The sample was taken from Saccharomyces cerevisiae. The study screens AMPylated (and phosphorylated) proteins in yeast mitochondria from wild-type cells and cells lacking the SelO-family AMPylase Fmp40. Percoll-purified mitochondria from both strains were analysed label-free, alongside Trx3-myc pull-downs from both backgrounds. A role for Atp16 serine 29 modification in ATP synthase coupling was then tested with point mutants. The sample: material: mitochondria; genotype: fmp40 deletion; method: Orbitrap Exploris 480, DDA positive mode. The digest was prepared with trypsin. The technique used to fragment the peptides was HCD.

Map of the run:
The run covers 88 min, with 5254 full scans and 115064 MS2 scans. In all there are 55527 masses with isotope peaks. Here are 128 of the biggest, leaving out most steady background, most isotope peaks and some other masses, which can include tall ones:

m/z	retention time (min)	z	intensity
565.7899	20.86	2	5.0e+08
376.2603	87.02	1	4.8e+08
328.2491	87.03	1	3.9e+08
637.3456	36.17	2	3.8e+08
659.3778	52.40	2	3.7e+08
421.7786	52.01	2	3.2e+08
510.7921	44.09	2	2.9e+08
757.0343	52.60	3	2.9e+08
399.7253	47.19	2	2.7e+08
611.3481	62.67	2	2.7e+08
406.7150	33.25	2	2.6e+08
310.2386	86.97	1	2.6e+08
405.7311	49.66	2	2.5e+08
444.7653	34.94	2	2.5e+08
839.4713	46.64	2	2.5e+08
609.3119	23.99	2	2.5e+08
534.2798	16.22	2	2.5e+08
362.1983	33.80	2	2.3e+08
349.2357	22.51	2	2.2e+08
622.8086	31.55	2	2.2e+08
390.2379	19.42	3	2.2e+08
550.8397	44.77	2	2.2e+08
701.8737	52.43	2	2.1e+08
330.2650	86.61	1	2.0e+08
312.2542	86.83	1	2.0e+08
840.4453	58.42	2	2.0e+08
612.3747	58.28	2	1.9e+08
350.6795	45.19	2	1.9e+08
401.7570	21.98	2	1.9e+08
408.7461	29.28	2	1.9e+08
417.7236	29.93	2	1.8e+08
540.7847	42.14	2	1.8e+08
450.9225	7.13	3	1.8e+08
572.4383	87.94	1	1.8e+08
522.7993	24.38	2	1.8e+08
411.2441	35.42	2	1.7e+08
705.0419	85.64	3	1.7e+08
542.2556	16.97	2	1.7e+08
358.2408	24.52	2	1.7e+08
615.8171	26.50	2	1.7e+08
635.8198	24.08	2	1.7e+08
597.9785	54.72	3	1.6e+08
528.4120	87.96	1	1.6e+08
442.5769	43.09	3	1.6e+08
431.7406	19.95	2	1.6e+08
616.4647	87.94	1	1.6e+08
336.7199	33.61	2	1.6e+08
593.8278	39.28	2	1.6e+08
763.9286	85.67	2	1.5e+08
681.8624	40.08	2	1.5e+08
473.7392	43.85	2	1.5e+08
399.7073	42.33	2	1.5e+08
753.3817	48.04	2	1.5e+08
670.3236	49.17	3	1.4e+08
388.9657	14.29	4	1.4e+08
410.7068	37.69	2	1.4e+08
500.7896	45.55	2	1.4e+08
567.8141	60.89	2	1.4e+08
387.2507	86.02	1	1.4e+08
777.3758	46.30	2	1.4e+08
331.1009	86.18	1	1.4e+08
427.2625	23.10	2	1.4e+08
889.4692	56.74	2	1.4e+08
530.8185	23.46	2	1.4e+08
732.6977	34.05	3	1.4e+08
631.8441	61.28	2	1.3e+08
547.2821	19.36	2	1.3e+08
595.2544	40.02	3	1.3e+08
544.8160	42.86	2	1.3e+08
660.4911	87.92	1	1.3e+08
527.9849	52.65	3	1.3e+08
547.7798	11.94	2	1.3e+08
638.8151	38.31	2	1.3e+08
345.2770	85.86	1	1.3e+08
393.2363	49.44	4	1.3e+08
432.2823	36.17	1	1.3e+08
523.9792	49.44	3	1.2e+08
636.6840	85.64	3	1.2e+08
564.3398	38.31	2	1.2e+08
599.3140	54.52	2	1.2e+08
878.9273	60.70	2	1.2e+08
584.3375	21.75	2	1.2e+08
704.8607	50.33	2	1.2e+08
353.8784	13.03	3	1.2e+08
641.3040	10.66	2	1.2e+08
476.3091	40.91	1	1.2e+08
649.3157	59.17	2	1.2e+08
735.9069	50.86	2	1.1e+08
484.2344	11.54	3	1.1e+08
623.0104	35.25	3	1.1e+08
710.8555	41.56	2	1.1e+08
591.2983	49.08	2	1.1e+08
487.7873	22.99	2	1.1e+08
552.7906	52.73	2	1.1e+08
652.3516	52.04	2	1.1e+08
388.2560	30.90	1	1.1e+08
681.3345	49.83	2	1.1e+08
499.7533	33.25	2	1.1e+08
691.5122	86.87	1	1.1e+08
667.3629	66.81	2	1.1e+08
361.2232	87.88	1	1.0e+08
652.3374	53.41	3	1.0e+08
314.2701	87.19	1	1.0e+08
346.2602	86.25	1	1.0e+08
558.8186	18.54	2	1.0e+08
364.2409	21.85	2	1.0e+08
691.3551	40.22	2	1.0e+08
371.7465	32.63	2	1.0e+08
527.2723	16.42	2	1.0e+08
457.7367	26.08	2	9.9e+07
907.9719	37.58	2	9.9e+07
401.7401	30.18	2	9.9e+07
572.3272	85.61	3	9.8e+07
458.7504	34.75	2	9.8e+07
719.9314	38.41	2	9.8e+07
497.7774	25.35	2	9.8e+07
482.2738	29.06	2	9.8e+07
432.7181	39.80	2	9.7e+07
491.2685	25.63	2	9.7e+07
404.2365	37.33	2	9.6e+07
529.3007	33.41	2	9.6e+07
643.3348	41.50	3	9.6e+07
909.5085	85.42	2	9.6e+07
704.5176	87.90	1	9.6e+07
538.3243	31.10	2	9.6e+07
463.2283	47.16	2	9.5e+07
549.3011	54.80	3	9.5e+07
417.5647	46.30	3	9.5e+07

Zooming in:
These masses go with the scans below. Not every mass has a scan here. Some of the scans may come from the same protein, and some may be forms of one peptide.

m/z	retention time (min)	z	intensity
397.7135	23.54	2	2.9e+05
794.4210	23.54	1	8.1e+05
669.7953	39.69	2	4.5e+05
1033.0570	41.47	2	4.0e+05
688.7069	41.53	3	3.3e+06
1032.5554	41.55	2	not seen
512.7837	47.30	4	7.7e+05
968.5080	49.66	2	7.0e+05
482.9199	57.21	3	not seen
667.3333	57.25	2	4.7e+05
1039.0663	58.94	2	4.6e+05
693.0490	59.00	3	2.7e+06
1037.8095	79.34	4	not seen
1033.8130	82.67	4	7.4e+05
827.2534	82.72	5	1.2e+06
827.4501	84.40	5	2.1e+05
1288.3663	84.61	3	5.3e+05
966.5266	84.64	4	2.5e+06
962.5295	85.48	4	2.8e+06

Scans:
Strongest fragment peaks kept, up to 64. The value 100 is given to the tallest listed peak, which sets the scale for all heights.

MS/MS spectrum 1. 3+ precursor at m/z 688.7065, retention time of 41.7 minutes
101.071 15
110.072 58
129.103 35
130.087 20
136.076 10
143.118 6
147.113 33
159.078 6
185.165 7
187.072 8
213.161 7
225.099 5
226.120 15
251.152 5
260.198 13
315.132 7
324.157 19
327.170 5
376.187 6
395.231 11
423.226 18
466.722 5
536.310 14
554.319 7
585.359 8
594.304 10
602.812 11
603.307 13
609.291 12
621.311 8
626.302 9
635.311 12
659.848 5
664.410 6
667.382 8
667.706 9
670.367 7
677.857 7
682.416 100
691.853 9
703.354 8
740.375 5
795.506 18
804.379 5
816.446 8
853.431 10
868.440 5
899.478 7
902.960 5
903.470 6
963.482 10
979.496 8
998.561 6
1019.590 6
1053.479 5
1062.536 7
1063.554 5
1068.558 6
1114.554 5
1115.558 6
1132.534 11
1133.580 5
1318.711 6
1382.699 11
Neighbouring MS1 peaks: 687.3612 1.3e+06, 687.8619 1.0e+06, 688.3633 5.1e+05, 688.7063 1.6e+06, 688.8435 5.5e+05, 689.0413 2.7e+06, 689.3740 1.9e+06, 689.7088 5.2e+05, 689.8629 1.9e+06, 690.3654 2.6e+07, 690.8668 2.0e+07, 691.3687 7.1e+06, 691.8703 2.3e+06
Annotated peaks: y1+ = 147.113, y2+ = 260.198, y5+ = 585.359, y6+ = 682.416, y7+ = 795.506, y9+ = 1019.590, b6+ = 804.379, b7++ = 466.722, b10++ = 635.311, b11+ = 1382.699, b11++ = 691.853, b12++ = 740.375, b14++ = 853.431, b15++ = 902.960, y1-H2O+ = 129.103, y1-NH3+ = 130.087, y6-H2O+ = 664.410, b2-H2O+ = 226.120, b7-CH4SO+ = 868.440, b9-CH4SO+ = 1068.558, b9-H2O+ = 1114.554, b10-H2O++ = 626.302, int(VL-CO) = 185.165, int(VL) = 213.161, int(SH) = 225.099, int(HL) = 251.152, int(PPE) = 324.157, int(PPEV) = 423.226, int(PPEVL) = 536.310, Imm-Q = 101.071, Imm-H = 110.072, Imm-Y = 136.076, b9-H2O+ 13C = 1115.558
Leading candidate: KDHM[+15.9949]YLQLSHLPPEVLK
Conf.: firm, 99%
From: Succinate dehydrogenase [ubiquinone] flavoprotein subunit, mitochondrial (SDH1, Q00711)

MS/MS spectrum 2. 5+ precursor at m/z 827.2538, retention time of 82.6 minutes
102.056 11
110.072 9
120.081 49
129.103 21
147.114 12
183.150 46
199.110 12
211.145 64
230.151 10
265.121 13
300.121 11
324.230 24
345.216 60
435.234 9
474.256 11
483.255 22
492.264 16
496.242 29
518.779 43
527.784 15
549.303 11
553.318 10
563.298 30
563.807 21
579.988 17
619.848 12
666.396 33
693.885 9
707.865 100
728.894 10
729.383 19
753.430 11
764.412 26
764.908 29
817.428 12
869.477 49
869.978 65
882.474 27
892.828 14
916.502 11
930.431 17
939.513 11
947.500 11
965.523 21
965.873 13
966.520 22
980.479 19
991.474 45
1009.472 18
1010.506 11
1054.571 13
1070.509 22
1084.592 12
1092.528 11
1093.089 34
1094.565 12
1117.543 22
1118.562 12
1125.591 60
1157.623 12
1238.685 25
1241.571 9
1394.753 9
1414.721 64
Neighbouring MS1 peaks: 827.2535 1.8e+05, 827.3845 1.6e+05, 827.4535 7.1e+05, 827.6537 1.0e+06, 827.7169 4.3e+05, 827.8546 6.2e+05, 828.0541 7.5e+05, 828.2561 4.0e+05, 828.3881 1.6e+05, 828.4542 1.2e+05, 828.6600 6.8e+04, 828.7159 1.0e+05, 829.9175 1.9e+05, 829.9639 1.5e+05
Annotated peaks: y1+ = 147.114, y3+ = 345.216, y8+ = 817.428, y9+ = 980.479, y10+ = 1117.543, y13+ = 1414.721, y13++ = 707.865, y14++ = 764.412, y16++ = 869.477, y16+++ = 579.988, y25+++ = 892.828, y26+++ = 916.502, y27+++ = 965.523, b5+ = 553.318, b6+ = 666.396, b7+ = 753.430, b8+ = 882.474, b9++ = 492.264, b10+ = 1054.571, b10++ = 527.784, b11+ = 1125.591, b11++ = 563.298, b12+ = 1238.685, b12++ = 619.848, b14++ = 728.894, b21++ = 1093.089, y1-H2O+ = 129.103, y2-H2O+ = 230.151, b9-H2O++ = 483.255, b10-H2O++ = 518.779, a1+ = 102.056, int(LP-CO) = 183.150, int(PT) = 199.110, int(LP) = 211.145, int(IPI) = 324.230, Imm-H = 110.072, Imm-F = 120.081, y14++ 13C = 764.908, y16++ 13C = 869.978
Leading candidate: ERLPGISETAAIFAGVDVTKEPIPIIPTVHYNMGGIPTK
Conf.: firm, 99%
From: Succinate dehydrogenase [ubiquinone] flavoprotein subunit, mitochondrial (SDH1, Q00711)

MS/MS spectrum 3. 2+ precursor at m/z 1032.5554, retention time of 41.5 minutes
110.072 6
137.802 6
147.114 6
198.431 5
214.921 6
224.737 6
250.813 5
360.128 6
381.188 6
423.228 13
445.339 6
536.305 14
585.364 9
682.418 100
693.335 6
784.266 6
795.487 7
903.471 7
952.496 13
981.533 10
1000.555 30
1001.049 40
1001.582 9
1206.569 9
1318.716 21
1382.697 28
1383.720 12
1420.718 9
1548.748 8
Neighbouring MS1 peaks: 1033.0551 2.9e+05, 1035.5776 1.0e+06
Same neutral mass as scan 1, in a different charge state and at about the same time. Recurring here: scan 1's b11+, y1+, y5+ and y6+.
Annotated peaks: y1+ = 147.114, y5+ = 585.364, y6+ = 682.418, b3+ = 381.188, b11+ = 1382.697, y9-H2O+ = 1001.582, precursor-CH4SO++ = 1000.555, int(PPEV) = 423.228, Imm-H = 110.072, precursor-CH4SO++ 13C = 1001.049
Leading candidate: KDHM[+15.9949]YLQLSHLPPEVLK
Conf.: good, 90%
From: Succinate dehydrogenase [ubiquinone] flavoprotein subunit, mitochondrial (SDH1, Q00711)

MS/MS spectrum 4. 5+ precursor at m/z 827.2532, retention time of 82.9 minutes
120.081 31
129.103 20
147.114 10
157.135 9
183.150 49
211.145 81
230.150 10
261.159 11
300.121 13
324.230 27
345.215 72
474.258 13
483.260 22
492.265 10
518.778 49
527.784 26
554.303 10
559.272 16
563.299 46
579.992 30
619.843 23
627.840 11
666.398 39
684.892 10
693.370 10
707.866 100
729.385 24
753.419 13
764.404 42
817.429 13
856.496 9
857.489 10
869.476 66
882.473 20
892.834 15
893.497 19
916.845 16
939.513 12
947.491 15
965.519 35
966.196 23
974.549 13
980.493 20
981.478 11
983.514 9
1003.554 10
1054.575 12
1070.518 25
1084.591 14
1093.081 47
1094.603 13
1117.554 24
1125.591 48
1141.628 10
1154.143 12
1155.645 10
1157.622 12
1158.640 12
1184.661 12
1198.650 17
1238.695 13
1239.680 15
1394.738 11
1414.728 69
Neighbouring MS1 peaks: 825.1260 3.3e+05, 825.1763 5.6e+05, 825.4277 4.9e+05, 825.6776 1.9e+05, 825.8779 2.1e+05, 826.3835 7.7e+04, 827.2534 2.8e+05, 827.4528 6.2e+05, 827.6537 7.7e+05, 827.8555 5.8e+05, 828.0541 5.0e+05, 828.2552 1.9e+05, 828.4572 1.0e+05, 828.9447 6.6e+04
The same precursor as scan 2 and at about the same time. The peaks in common include that scan's y10+, y13+, y13++, y14++, y16++, y16+++, y25+++ and y27+++.
Annotated peaks: y1+ = 147.114, y3+ = 345.215, y8+ = 817.429, y9+ = 980.493, y10+ = 1117.554, y10++ = 559.272, y13+ = 1414.728, y13++ = 707.866, y14++ = 764.404, y16++ = 869.476, y16+++ = 579.992, y18++ = 974.549, y25+++ = 892.834, y27+++ = 965.519, b6+ = 666.398, b7+ = 753.419, b8+ = 882.473, b9+ = 983.514, b9++ = 492.265, b10+ = 1054.575, b10++ = 527.784, b11+ = 1125.591, b11++ = 563.299, b12+ = 1238.695, b12++ = 619.843, b13++ = 693.370, b21++ = 1093.081, b22++ = 1141.628, y1-H2O+ = 129.103, y2-H2O+ = 230.150, y20-NH3++ = 1094.603, b9-H2O++ = 483.260, b10-H2O++ = 518.778, b11-H2O++ = 554.303, b21-NH3++ = 1084.591, int(LP-CO) = 183.150, int(LP) = 211.145, int(IF) = 261.159, int(IPI) = 324.230, Imm-F = 120.081
Leading candidate: ERLPGISETAAIFAGVDVTKEPIPIIPTVHYNMGGIPTK
Conf.: good, 90%
From: Succinate dehydrogenase [ubiquinone] flavoprotein subunit, mitochondrial (SDH1, Q00711)

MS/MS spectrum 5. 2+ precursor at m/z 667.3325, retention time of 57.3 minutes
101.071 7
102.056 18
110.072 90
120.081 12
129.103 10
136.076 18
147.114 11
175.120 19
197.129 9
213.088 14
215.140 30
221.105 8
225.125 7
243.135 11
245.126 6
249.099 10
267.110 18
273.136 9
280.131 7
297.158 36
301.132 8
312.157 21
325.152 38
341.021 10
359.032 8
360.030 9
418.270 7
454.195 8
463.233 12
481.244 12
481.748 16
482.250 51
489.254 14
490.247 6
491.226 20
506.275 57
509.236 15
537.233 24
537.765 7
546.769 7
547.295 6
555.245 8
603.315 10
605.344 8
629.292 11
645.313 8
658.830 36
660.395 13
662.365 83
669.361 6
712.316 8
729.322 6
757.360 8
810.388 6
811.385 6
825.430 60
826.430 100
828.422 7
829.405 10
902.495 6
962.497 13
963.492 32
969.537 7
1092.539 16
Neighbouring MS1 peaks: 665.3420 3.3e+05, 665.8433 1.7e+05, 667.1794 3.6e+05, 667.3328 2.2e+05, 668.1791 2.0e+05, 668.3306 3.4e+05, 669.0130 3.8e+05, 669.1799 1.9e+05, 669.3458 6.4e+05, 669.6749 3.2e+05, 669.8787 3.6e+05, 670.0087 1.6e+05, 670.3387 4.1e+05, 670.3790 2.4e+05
Annotated peaks: y1+ = 175.120, y4+ = 506.275, y5+ = 605.344, y6+ = 662.365, y7+ = 825.430, y8+ = 962.497, y8++ = 481.748, b2+ = 243.135, b4+ = 509.236, b6+ = 729.322, y2-NH3+ = 245.126, b2-H2O+ = 225.125, b4-H2O+ = 491.226, b7-H2O+ = 810.388, a1+ = 102.056, a2+ = 215.140, a4+ = 481.244, int(VP) = 197.129, int(EH-H2O) = 249.099, int(EH) = 267.110, int(HY-CO) = 273.136, int(HY) = 301.132, Imm-H = 110.072, Imm-F = 120.081, Imm-Y = 136.076
Leading candidate: ELEHYGVPFSR
Conf.: firm, 99%
From: Succinate dehydrogenase [ubiquinone] flavoprotein subunit, mitochondrial (SDH1, Q00711)

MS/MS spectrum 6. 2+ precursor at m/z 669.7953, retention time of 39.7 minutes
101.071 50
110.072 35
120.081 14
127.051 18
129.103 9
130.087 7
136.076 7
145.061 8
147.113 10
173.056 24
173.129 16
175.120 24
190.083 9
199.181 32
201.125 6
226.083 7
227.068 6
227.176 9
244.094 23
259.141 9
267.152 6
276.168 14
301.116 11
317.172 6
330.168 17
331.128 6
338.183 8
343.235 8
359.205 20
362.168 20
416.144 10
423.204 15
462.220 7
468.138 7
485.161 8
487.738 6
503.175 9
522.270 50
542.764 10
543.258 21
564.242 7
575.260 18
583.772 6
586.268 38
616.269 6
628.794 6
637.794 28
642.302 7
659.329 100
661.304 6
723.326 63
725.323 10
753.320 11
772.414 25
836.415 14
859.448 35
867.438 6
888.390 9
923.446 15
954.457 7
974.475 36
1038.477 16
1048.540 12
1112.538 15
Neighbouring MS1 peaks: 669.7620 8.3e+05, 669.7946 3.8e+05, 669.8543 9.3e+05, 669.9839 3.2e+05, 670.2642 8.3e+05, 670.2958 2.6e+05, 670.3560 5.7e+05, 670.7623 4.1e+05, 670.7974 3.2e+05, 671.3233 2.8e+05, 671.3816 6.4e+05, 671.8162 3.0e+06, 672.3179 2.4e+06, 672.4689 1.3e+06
Annotated peaks: y1+ = 175.120, y2+ = 276.168, y3+ = 423.204, y4+ = 586.268, y5+ = 723.326, y5++ = 362.168, y6+ = 836.415, y7+ = 923.446, y8+ = 1038.477, y9++ = 583.772, b2+ = 173.056, b3+ = 301.116, b4+ = 416.144, b5+ = 503.175, b7+ = 753.320, y2-NH3+ = 259.141, y3-CH4SO+ = 359.205, y4-CH4SO+ = 522.270, y5-CH4SO+ = 659.329, y5-CH4SO++ = 330.168, y6-CH4SO+ = 772.414, y7-CH4SO+ = 859.448, y8-CH4SO+ = 974.475, y9-NH3++ = 575.260, b5-H2O+ = 485.161, a2+ = 145.061, a7+ = 725.323, precursor-CH4SO++ = 637.794, int(QDS) = 331.128, int(SIH) = 338.183, Imm-Q = 101.071, Imm-H = 110.072, Imm-Y = 136.076
Leading candidate: GDQDSIHYM[+15.9949]TR
Conf.: firm, 99%
From: Succinate dehydrogenase [ubiquinone] flavoprotein subunit, mitochondrial (SDH1, Q00711)

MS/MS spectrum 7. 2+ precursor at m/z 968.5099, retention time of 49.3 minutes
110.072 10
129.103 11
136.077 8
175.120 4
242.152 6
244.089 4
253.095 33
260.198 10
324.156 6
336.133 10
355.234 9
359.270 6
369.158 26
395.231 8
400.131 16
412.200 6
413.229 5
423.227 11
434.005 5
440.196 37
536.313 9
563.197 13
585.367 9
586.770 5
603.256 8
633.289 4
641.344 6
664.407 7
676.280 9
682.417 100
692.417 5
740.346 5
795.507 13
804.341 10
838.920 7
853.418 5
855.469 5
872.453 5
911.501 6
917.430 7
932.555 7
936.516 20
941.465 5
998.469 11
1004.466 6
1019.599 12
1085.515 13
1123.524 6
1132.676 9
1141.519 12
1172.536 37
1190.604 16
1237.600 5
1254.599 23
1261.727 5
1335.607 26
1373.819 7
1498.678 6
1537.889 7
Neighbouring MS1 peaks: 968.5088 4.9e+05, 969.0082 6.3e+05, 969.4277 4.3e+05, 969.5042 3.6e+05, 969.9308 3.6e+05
Against scan 3, this peptide measures about 128.09 Da lighter. Shared peaks include that scan's y5+ and y6+. Moved by the same mass: scan 3's b3+ to 253.095 (b2+ here), b11+ to 1254.599 (b10+ here).
Annotated peaks: y2+ = 260.198, y3+ = 359.270, y5+ = 585.367, y6+ = 682.417, y7+ = 795.507, y8+ = 932.555, y9+ = 1019.599, y10+ = 1132.676, y12+ = 1373.819, b2+ = 253.095, b3+ = 400.131, b4+ = 563.197, b5+ = 676.280, b6+ = 804.341, b7+ = 917.430, b8+ = 1004.466, b9+ = 1141.519, b10+ = 1254.599, b14++ = 838.920, y1-H2O+ = 129.103, y6-H2O+ = 664.407, b3-CH4SO+ = 336.133, b6-CH4SO+ = 740.346, b9-H2O+ = 1123.524, b10-CH4SO+ = 1190.604, b10-NH3+ = 1237.600, precursor-CH4SO++ = 936.516, int(LQ) = 242.152, int(PPE) = 324.156, int(LQL) = 355.234, int(PPEV) = 423.227, int(PPEVL) = 536.313, Imm-H = 110.072, Imm-Y = 136.077
Leading candidate: DHM[+15.9949]YLQLSHLPPEVLK
Conf.: firm, 99%
From: Succinate dehydrogenase [ubiquinone] flavoprotein subunit, mitochondrial (SDH1, Q00711)

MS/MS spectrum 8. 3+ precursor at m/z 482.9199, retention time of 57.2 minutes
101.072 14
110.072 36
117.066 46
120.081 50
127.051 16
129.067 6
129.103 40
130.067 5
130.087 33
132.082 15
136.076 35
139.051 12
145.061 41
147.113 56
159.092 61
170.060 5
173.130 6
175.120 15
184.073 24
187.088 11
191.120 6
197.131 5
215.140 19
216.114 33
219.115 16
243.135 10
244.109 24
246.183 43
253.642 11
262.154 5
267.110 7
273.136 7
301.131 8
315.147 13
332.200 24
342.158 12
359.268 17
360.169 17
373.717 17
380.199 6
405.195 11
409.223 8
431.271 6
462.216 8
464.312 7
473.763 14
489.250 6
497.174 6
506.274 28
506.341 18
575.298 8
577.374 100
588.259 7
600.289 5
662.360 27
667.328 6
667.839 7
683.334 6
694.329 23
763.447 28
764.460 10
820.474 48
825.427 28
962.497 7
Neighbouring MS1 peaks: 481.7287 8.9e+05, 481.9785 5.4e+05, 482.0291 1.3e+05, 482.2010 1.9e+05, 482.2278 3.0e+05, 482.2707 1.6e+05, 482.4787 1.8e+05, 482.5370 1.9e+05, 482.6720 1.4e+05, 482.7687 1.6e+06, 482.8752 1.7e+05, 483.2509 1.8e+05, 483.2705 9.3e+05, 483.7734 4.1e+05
Against scan 5, the neutral mass is about 113.09 Da heavier. Recurring here: that scan's y1+, y4+, y6+, y7+ and y8+.
Annotated peaks: y1+ = 175.120, y2+ = 262.154, y3+ = 409.223, y4+ = 506.274, y4++ = 253.642, y6+ = 662.360, y7+ = 825.427, y8+ = 962.497, y11++ = 667.328, b2+ = 243.135, y4-NH3+ = 489.250, a2+ = 215.140, Imm-H = 110.072, Imm-F = 120.081, Imm-Y = 136.076
Leading candidate: IELEHYGVPFSR
Conf.: firm, 99%
From: Succinate dehydrogenase [ubiquinone] flavoprotein subunit, mitochondrial (SDH1, Q00711)

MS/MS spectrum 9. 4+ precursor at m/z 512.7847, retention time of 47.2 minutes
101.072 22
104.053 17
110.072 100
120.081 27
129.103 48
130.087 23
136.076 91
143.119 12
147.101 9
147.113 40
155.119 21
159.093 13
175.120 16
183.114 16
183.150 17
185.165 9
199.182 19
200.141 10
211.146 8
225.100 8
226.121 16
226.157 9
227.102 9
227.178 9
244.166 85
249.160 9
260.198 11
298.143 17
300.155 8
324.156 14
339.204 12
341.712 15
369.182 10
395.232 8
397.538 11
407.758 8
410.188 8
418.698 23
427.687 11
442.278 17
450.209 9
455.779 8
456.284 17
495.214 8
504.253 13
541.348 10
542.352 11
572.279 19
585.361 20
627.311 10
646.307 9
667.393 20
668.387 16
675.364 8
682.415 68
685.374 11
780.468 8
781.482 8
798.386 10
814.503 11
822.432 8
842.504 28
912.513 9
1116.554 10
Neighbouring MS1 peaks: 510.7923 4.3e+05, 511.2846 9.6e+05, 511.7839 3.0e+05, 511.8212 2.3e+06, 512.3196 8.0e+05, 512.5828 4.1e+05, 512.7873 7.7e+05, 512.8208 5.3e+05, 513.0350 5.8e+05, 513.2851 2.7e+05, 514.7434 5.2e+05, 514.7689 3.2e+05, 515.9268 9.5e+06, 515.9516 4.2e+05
Relative to scan 3, this peptide measures about 15.99 Da lighter. Shared peaks include scan 3's y1+, y5+ and y6+.
Annotated peaks: y1+ = 147.113, y2+ = 260.198, y5+ = 585.361, y6+ = 682.415, y6++ = 341.712, b9+ = 1116.554, b10++ = 627.311, y1-H2O+ = 129.103, y1-NH3+ = 130.087, b2-H2O+ = 226.121, b2-NH3+ = 227.102, b7-NH3++ = 450.209, int(PPE) = 324.156, Imm-Q = 101.072, Imm-M = 104.053, Imm-H = 110.072, Imm-Y = 136.076
Leading candidate: KDHMYLQLSHLPPEVLK
Conf.: good, 90%
From: Succinate dehydrogenase [ubiquinone] flavoprotein subunit, mitochondrial (SDH1, Q00711)

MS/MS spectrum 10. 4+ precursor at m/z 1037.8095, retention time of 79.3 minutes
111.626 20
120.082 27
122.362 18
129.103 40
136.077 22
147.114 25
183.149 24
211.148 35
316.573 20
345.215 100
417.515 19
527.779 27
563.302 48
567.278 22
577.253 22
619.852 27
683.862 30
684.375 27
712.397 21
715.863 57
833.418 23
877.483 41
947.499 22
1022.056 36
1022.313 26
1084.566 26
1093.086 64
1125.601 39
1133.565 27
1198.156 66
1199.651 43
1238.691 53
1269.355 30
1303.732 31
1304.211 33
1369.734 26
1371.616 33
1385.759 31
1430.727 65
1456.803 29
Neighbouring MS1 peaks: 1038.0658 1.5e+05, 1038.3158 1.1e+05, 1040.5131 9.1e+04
Against scan 2, the neutral mass is about 15.98 Da heavier. Recurring here: scan 2's b10++, b11+, b11++, b12+, b12++, b21++, y1+ and y3+. Moved by the same mass, divided by the ion's charge: that scan's y8+ to 833.418, y13+ to 1430.727, y13++ to 715.863, y16++ to 877.483.
Annotated peaks: y1+ = 147.114, y3+ = 345.215, y8+ = 833.418, y10+ = 1133.565, y10++ = 567.278, y13+ = 1430.727, y13++ = 715.863, y16++ = 877.483, b10++ = 527.779, b11+ = 1125.601, b11++ = 563.302, b12+ = 1238.691, b12++ = 619.852, b13+ = 1385.759, b14+ = 1456.803, b21++ = 1093.086, b23++ = 1198.156, y1-H2O+ = 129.103, y13-CH4SO++ = 683.862, b13-H2O++ = 684.375, b21-NH3++ = 1084.566, int(LP-CO) = 183.149, int(LP) = 211.148, Imm-F = 120.082, Imm-Y = 136.077
Leading candidate: ERLPGISETAAIFAGVDVTKEPIPIIPTVHYNM[+15.9949]GGIPTK
Conf.: good, 90%
From: Succinate dehydrogenase [ubiquinone] flavoprotein subunit, mitochondrial (SDH1, Q00711)

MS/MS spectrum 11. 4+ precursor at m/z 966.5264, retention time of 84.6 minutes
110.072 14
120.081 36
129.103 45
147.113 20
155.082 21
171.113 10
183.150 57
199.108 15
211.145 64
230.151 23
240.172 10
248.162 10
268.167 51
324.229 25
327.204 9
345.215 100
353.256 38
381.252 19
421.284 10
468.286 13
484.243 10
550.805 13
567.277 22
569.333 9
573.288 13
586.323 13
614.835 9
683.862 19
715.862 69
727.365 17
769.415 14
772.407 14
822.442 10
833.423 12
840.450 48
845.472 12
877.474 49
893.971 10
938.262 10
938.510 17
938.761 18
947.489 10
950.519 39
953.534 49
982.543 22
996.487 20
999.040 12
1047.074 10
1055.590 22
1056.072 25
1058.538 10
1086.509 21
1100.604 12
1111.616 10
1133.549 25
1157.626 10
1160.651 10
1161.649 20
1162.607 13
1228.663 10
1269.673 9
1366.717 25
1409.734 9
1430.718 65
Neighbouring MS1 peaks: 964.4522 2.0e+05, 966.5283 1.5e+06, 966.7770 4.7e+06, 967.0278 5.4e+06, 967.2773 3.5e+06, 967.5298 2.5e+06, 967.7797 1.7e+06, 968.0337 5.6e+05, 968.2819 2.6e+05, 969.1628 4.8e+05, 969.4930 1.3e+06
Relative to scan 10, this peptide measures about 285.13 Da lighter. Shared peaks include scan 10's y1+, y3+, y8+, y10+, y10++, y13+, y13++ and y16++. Shifted by that mass, divided by the ion's charge: that scan's b11+ to 840.450 (b9+ here), b13+ to 1100.604 (b11+ here), b21++ to 950.519 (b19++ here), b23++ to 1055.590 (b21++ here).
Annotated peaks: y1+ = 147.113, y2+ = 248.162, y3+ = 345.215, y8+ = 833.423, y9+ = 996.487, y10+ = 1133.549, y10++ = 567.277, y13+ = 1430.718, y13++ = 715.862, y14++ = 772.407, y16++ = 877.474, y18++ = 982.543, y19++ = 1047.074, y36++++ = 938.262, b2+ = 211.145, b3+ = 268.167, b4+ = 381.252, b5+ = 468.286, b8+ = 769.415, b9+ = 840.450, b10+ = 953.534, b11+ = 1100.604, b13+ = 1228.663, b19++ = 950.519, b20++ = 999.040, b21++ = 1055.590, b23++ = 1160.651, y1-H2O+ = 129.103, y2-H2O+ = 230.151, y3-H2O+ = 327.204, y12-CH4SO+ = 1269.673, y13-CH4SO+ = 1366.717, y13-CH4SO++ = 683.862, y16-CH4SO++ = 845.472, b9-H2O+ = 822.442, a2+ = 183.150, a3+ = 240.172, a4+ = 353.256, int(PG) = 155.082, int(GI) = 171.113, int(PT) = 199.108, int(IPI) = 324.229, int(PIPI) = 421.284, int(PGISE) = 484.243, Imm-H = 110.072, Imm-F = 120.081, y36++++ 13C = 938.510, y36++++ 13C2 = 938.761
Leading candidate: LPGISETAAIFAGVDVTKEPIPIIPTVHYNM[+15.9949]GGIPTK
Conf.: firm, 98%
From: Succinate dehydrogenase [ubiquinone] flavoprotein subunit, mitochondrial (SDH1, Q00711)

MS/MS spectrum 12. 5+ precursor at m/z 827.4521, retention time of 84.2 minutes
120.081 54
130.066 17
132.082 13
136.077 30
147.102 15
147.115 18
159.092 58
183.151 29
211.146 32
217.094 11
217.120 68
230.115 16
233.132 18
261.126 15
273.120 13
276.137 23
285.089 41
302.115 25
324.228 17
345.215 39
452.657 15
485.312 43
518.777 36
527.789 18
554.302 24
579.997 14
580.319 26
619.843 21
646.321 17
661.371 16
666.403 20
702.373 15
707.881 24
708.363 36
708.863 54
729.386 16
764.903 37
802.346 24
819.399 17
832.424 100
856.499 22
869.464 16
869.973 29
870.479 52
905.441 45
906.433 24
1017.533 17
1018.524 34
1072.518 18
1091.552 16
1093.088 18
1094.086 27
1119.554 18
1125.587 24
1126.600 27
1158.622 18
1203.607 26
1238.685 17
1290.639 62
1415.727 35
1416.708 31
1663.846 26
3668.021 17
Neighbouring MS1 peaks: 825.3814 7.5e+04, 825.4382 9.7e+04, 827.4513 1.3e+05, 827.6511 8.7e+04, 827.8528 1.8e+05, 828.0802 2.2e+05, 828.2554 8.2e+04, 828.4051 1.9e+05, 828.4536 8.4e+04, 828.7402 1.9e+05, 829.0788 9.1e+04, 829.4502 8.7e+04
Against scan 2, the neutral mass is about 0.99 Da heavier. The peaks in common include scan 2's b6+, b10++, b11+, b12+, b12++, b21++, y1+ and y3+. Shifted by that mass, divided by the ion's charge: that scan's y13+ to 1415.727, y13++ to 708.363, y14++ to 764.903, y16++ to 869.973, y16+++ to 580.319.
Annotated peaks: y1+ = 147.115, y3+ = 345.215, y13+ = 1415.727, y13++ = 708.363, y14++ = 764.903, y16++ = 869.973, y16+++ = 580.319, b6+ = 666.403, b10++ = 527.789, b11+ = 1125.587, b12+ = 1238.685, b12++ = 619.843, b21++ = 1093.088, b10-H2O++ = 518.777, b11-H2O++ = 554.302, int(FAG) = 276.137, Imm-F = 120.081, Imm-Y = 136.077, y13++ 13C = 708.863, y16++ 13C = 870.479
Leading candidate: ERLPGISETAAIFAGVDVTKEPIPIIPTVHYN[+0.9840]MGGIPTK
Conf.: fair, 70%
From: Succinate dehydrogenase [ubiquinone] flavoprotein subunit, mitochondrial (SDH1, Q00711), if the peptide is right

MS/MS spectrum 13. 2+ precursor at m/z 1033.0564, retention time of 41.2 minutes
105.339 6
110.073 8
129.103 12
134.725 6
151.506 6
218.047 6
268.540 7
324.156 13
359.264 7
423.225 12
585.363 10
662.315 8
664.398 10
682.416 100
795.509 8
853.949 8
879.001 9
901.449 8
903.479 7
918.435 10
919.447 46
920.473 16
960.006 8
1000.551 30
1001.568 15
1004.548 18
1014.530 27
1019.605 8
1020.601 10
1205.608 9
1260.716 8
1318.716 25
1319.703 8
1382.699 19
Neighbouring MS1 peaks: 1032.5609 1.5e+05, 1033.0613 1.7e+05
Annotated peaks: y3+ = 359.264, y5+ = 585.363, y6+ = 682.416, y7+ = 795.509, y9+ = 1019.605, y11+ = 1260.716, b11+ = 1382.699, y1-H2O+ = 129.103, y6-H2O+ = 664.398, y9-H2O+ = 1001.568, y16-NH3++ = 960.006, b10-CH4SO+ = 1205.608, precursor-CH4SO++ = 1000.551, int(PPE) = 324.156, int(PPEV) = 423.225, Imm-H = 110.073, y9+ 13C = 1020.601
Leading candidate: KDHM[+15.9949]YLQLSHLPPEVLK with an M+1 precursor
Conf.: good, 90%
From: Succinate dehydrogenase [ubiquinone] flavoprotein subunit, mitochondrial (SDH1, Q00711)

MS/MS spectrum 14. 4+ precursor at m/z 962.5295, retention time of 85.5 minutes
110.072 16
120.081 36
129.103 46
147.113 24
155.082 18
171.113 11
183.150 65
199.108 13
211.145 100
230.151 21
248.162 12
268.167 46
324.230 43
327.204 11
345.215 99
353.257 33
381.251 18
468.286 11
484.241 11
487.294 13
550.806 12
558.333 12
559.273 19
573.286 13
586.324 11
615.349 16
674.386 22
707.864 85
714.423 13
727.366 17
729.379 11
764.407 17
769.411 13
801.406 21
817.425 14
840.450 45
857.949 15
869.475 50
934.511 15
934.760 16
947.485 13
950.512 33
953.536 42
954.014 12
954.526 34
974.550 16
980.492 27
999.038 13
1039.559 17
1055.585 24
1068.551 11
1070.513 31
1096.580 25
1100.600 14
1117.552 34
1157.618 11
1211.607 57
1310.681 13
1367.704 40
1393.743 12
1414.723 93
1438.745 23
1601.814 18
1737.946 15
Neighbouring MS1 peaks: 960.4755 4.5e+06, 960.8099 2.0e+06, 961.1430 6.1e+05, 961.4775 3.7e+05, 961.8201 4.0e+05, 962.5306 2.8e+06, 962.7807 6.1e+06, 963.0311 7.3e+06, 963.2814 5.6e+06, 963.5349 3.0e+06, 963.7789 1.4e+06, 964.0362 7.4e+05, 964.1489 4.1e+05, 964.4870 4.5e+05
Against scan 11, this peptide measures about 15.99 Da lighter. Shared peaks include scan 11's b10+, b11+, b19++, b20++, b21++, y1+, y2+ and y3+. Moved by the same mass, divided by the ion's charge: scan 11's y8+ to 817.425, y9+ to 980.492, y10+ to 1117.552, y10++ to 559.273, y13+ to 1414.723.
Annotated peaks: y1+ = 147.113, y2+ = 248.162, y3+ = 345.215, y8+ = 817.425, y9+ = 980.492, y10+ = 1117.552, y10++ = 559.273, y13+ = 1414.723, y13++ = 707.864, y14++ = 764.407, y16+ = 1737.946, y16++ = 869.475, y18++ = 974.550, b2+ = 211.145, b3+ = 268.167, b4+ = 381.251, b5+ = 468.286, b8+ = 769.411, b9+ = 840.450, b10+ = 953.536, b11+ = 1100.600, b19++ = 950.512, b20++ = 999.038, b21++ = 1055.585, y1-H2O+ = 129.103, y2-H2O+ = 230.151, y3-H2O+ = 327.204, a2+ = 183.150, a4+ = 353.257, int(PG) = 155.082, int(GI) = 171.113, int(PT) = 199.108, int(IPI) = 324.230, int(PGISE) = 484.241, Imm-H = 110.072, Imm-F = 120.081
Leading candidate: LPGISETAAIFAGVDVTKEPIPIIPTVHYNMGGIPTK
Conf.: firm, 99%
From: Succinate dehydrogenase [ubiquinone] flavoprotein subunit, mitochondrial (SDH1, Q00711)

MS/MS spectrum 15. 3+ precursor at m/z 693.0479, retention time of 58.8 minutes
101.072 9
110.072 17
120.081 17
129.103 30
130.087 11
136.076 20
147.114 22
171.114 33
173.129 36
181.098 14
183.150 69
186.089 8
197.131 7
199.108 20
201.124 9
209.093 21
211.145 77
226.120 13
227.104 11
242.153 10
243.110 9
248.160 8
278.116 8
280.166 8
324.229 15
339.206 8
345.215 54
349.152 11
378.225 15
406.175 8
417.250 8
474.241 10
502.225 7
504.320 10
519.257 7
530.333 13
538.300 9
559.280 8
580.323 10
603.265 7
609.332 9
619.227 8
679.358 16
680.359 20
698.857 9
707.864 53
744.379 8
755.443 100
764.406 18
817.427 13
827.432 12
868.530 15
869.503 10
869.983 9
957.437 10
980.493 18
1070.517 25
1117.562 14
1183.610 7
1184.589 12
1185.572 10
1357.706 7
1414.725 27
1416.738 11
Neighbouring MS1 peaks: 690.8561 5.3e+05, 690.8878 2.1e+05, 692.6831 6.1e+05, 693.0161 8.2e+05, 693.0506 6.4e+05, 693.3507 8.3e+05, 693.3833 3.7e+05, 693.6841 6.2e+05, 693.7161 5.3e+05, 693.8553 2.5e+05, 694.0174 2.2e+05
Relative to scan 14, this peptide measures about 1769.97 Da lighter. Shared peaks include that scan's y2+, y3+, y8+, y9+, y10++, y13+, y13++ and y14++.
Annotated peaks: y1+ = 147.114, y2+ = 248.160, y3+ = 345.215, y8+ = 817.427, y9+ = 980.493, y10++ = 559.280, y13+ = 1414.725, y13++ = 707.864, y14++ = 764.406, b2+ = 227.104, y1-H2O+ = 129.103, y1-NH3+ = 130.087, y13-H2O++ = 698.857, b2-H2O+ = 209.093, b12-NH3++ = 679.358, a2+ = 199.108, int(IPI) = 324.229, Imm-H = 110.072, Imm-Y = 136.076
Leading candidate: EPIPIIPTVHYNMGGIPTK
Conf.: firm, 99%
From: Succinate dehydrogenase [ubiquinone] flavoprotein subunit, mitochondrial (SDH1, Q00711)

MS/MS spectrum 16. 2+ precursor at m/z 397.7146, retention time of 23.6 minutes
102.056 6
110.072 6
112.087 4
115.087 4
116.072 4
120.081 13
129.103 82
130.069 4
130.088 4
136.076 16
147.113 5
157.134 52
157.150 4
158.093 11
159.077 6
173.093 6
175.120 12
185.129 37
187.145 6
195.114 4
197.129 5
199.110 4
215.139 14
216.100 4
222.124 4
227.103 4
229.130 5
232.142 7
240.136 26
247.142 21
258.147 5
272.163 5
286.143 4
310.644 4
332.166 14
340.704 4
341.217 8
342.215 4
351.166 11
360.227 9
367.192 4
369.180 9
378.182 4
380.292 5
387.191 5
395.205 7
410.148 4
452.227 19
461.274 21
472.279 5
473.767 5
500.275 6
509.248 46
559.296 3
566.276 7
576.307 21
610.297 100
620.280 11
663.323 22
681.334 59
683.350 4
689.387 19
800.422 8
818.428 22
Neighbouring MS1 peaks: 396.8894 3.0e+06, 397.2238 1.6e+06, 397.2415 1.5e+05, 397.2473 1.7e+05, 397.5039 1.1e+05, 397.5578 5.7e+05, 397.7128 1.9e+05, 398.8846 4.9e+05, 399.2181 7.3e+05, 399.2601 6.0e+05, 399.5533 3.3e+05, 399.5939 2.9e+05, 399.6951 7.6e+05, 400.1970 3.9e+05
Annotated peaks: y1+ = 175.120, y2+ = 232.142, y3+ = 395.205, y4+ = 452.227, y5+ = 509.248, y6+ = 610.297, y7+ = 681.334, b2+ = 185.129, y1-NH3+ = 158.093, y3-NH3+ = 378.182, y7-H2O+ = 663.323, y7-H2O++ = 332.166, a2+ = 157.134, int(TG) = 159.077, int(AT) = 173.093, int(TGG) = 216.100, Imm-R-NH3 = 112.087, Imm-Y = 136.076
Leading candidate: IATGGYGR
Conf.: firm, 99%
From: Succinate dehydrogenase [ubiquinone] flavoprotein subunit, mitochondrial (SDH1, Q00711) (or a close relative)

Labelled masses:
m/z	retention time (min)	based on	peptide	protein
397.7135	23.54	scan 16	IATGGYGR	SDH1 (or a close relative)
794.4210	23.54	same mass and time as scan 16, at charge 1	IATGGYGR	SDH1 (or a close relative)
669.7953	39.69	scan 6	GDQDSIHYM[+15.9949]TR	SDH1
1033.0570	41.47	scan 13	KDHM[+15.9949]YLQLSHLPPEVLK with an M+1 precursor	SDH1
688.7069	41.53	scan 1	KDHM[+15.9949]YLQLSHLPPEVLK	SDH1
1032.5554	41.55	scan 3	KDHM[+15.9949]YLQLSHLPPEVLK	SDH1
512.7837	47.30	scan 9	KDHMYLQLSHLPPEVLK	SDH1
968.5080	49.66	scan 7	DHM[+15.9949]YLQLSHLPPEVLK	SDH1
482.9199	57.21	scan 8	IELEHYGVPFSR	SDH1
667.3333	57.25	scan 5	ELEHYGVPFSR	SDH1
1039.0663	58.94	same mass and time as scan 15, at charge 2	EPIPIIPTVHYNMGGIPTK	SDH1
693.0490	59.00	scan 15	EPIPIIPTVHYNMGGIPTK	SDH1
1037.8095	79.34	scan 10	ERLPGISETAAIFAGVDVTKEPIPIIPTVHYNM[+15.9949]GGIPTK	SDH1
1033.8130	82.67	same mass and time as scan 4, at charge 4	ERLPGISETAAIFAGVDVTKEPIPIIPTVHYNMGGIPTK	SDH1
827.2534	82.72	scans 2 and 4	ERLPGISETAAIFAGVDVTKEPIPIIPTVHYNMGGIPTK	SDH1
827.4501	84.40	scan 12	ERLPGISETAAIFAGVDVTKEPIPIIPTVHYN[+0.9840]MGGIPTK (uncertain)	SDH1, if the peptide is right
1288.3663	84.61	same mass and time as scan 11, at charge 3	LPGISETAAIFAGVDVTKEPIPIIPTVHYNM[+15.9949]GGIPTK	SDH1
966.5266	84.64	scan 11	LPGISETAAIFAGVDVTKEPIPIIPTVHYNM[+15.9949]GGIPTK	SDH1
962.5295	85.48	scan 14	LPGISETAAIFAGVDVTKEPIPIIPTVHYNMGGIPTK	SDH1

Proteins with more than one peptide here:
- Scans 1, 2, 3, 4, 5, 6, 7, 8, 9, 10, 11, 13, 14, 15 and 16: 9 peptides of Succinate dehydrogenase [ubiquinone] flavoprotein subunit, mitochondrial (SDH1, Q00711). These scans cover residues 125-135, 142-153, 245-252 and 352-407 of its 640 residues. 1 of the peptides could also come from a close relative. Scan 12 may belong here too.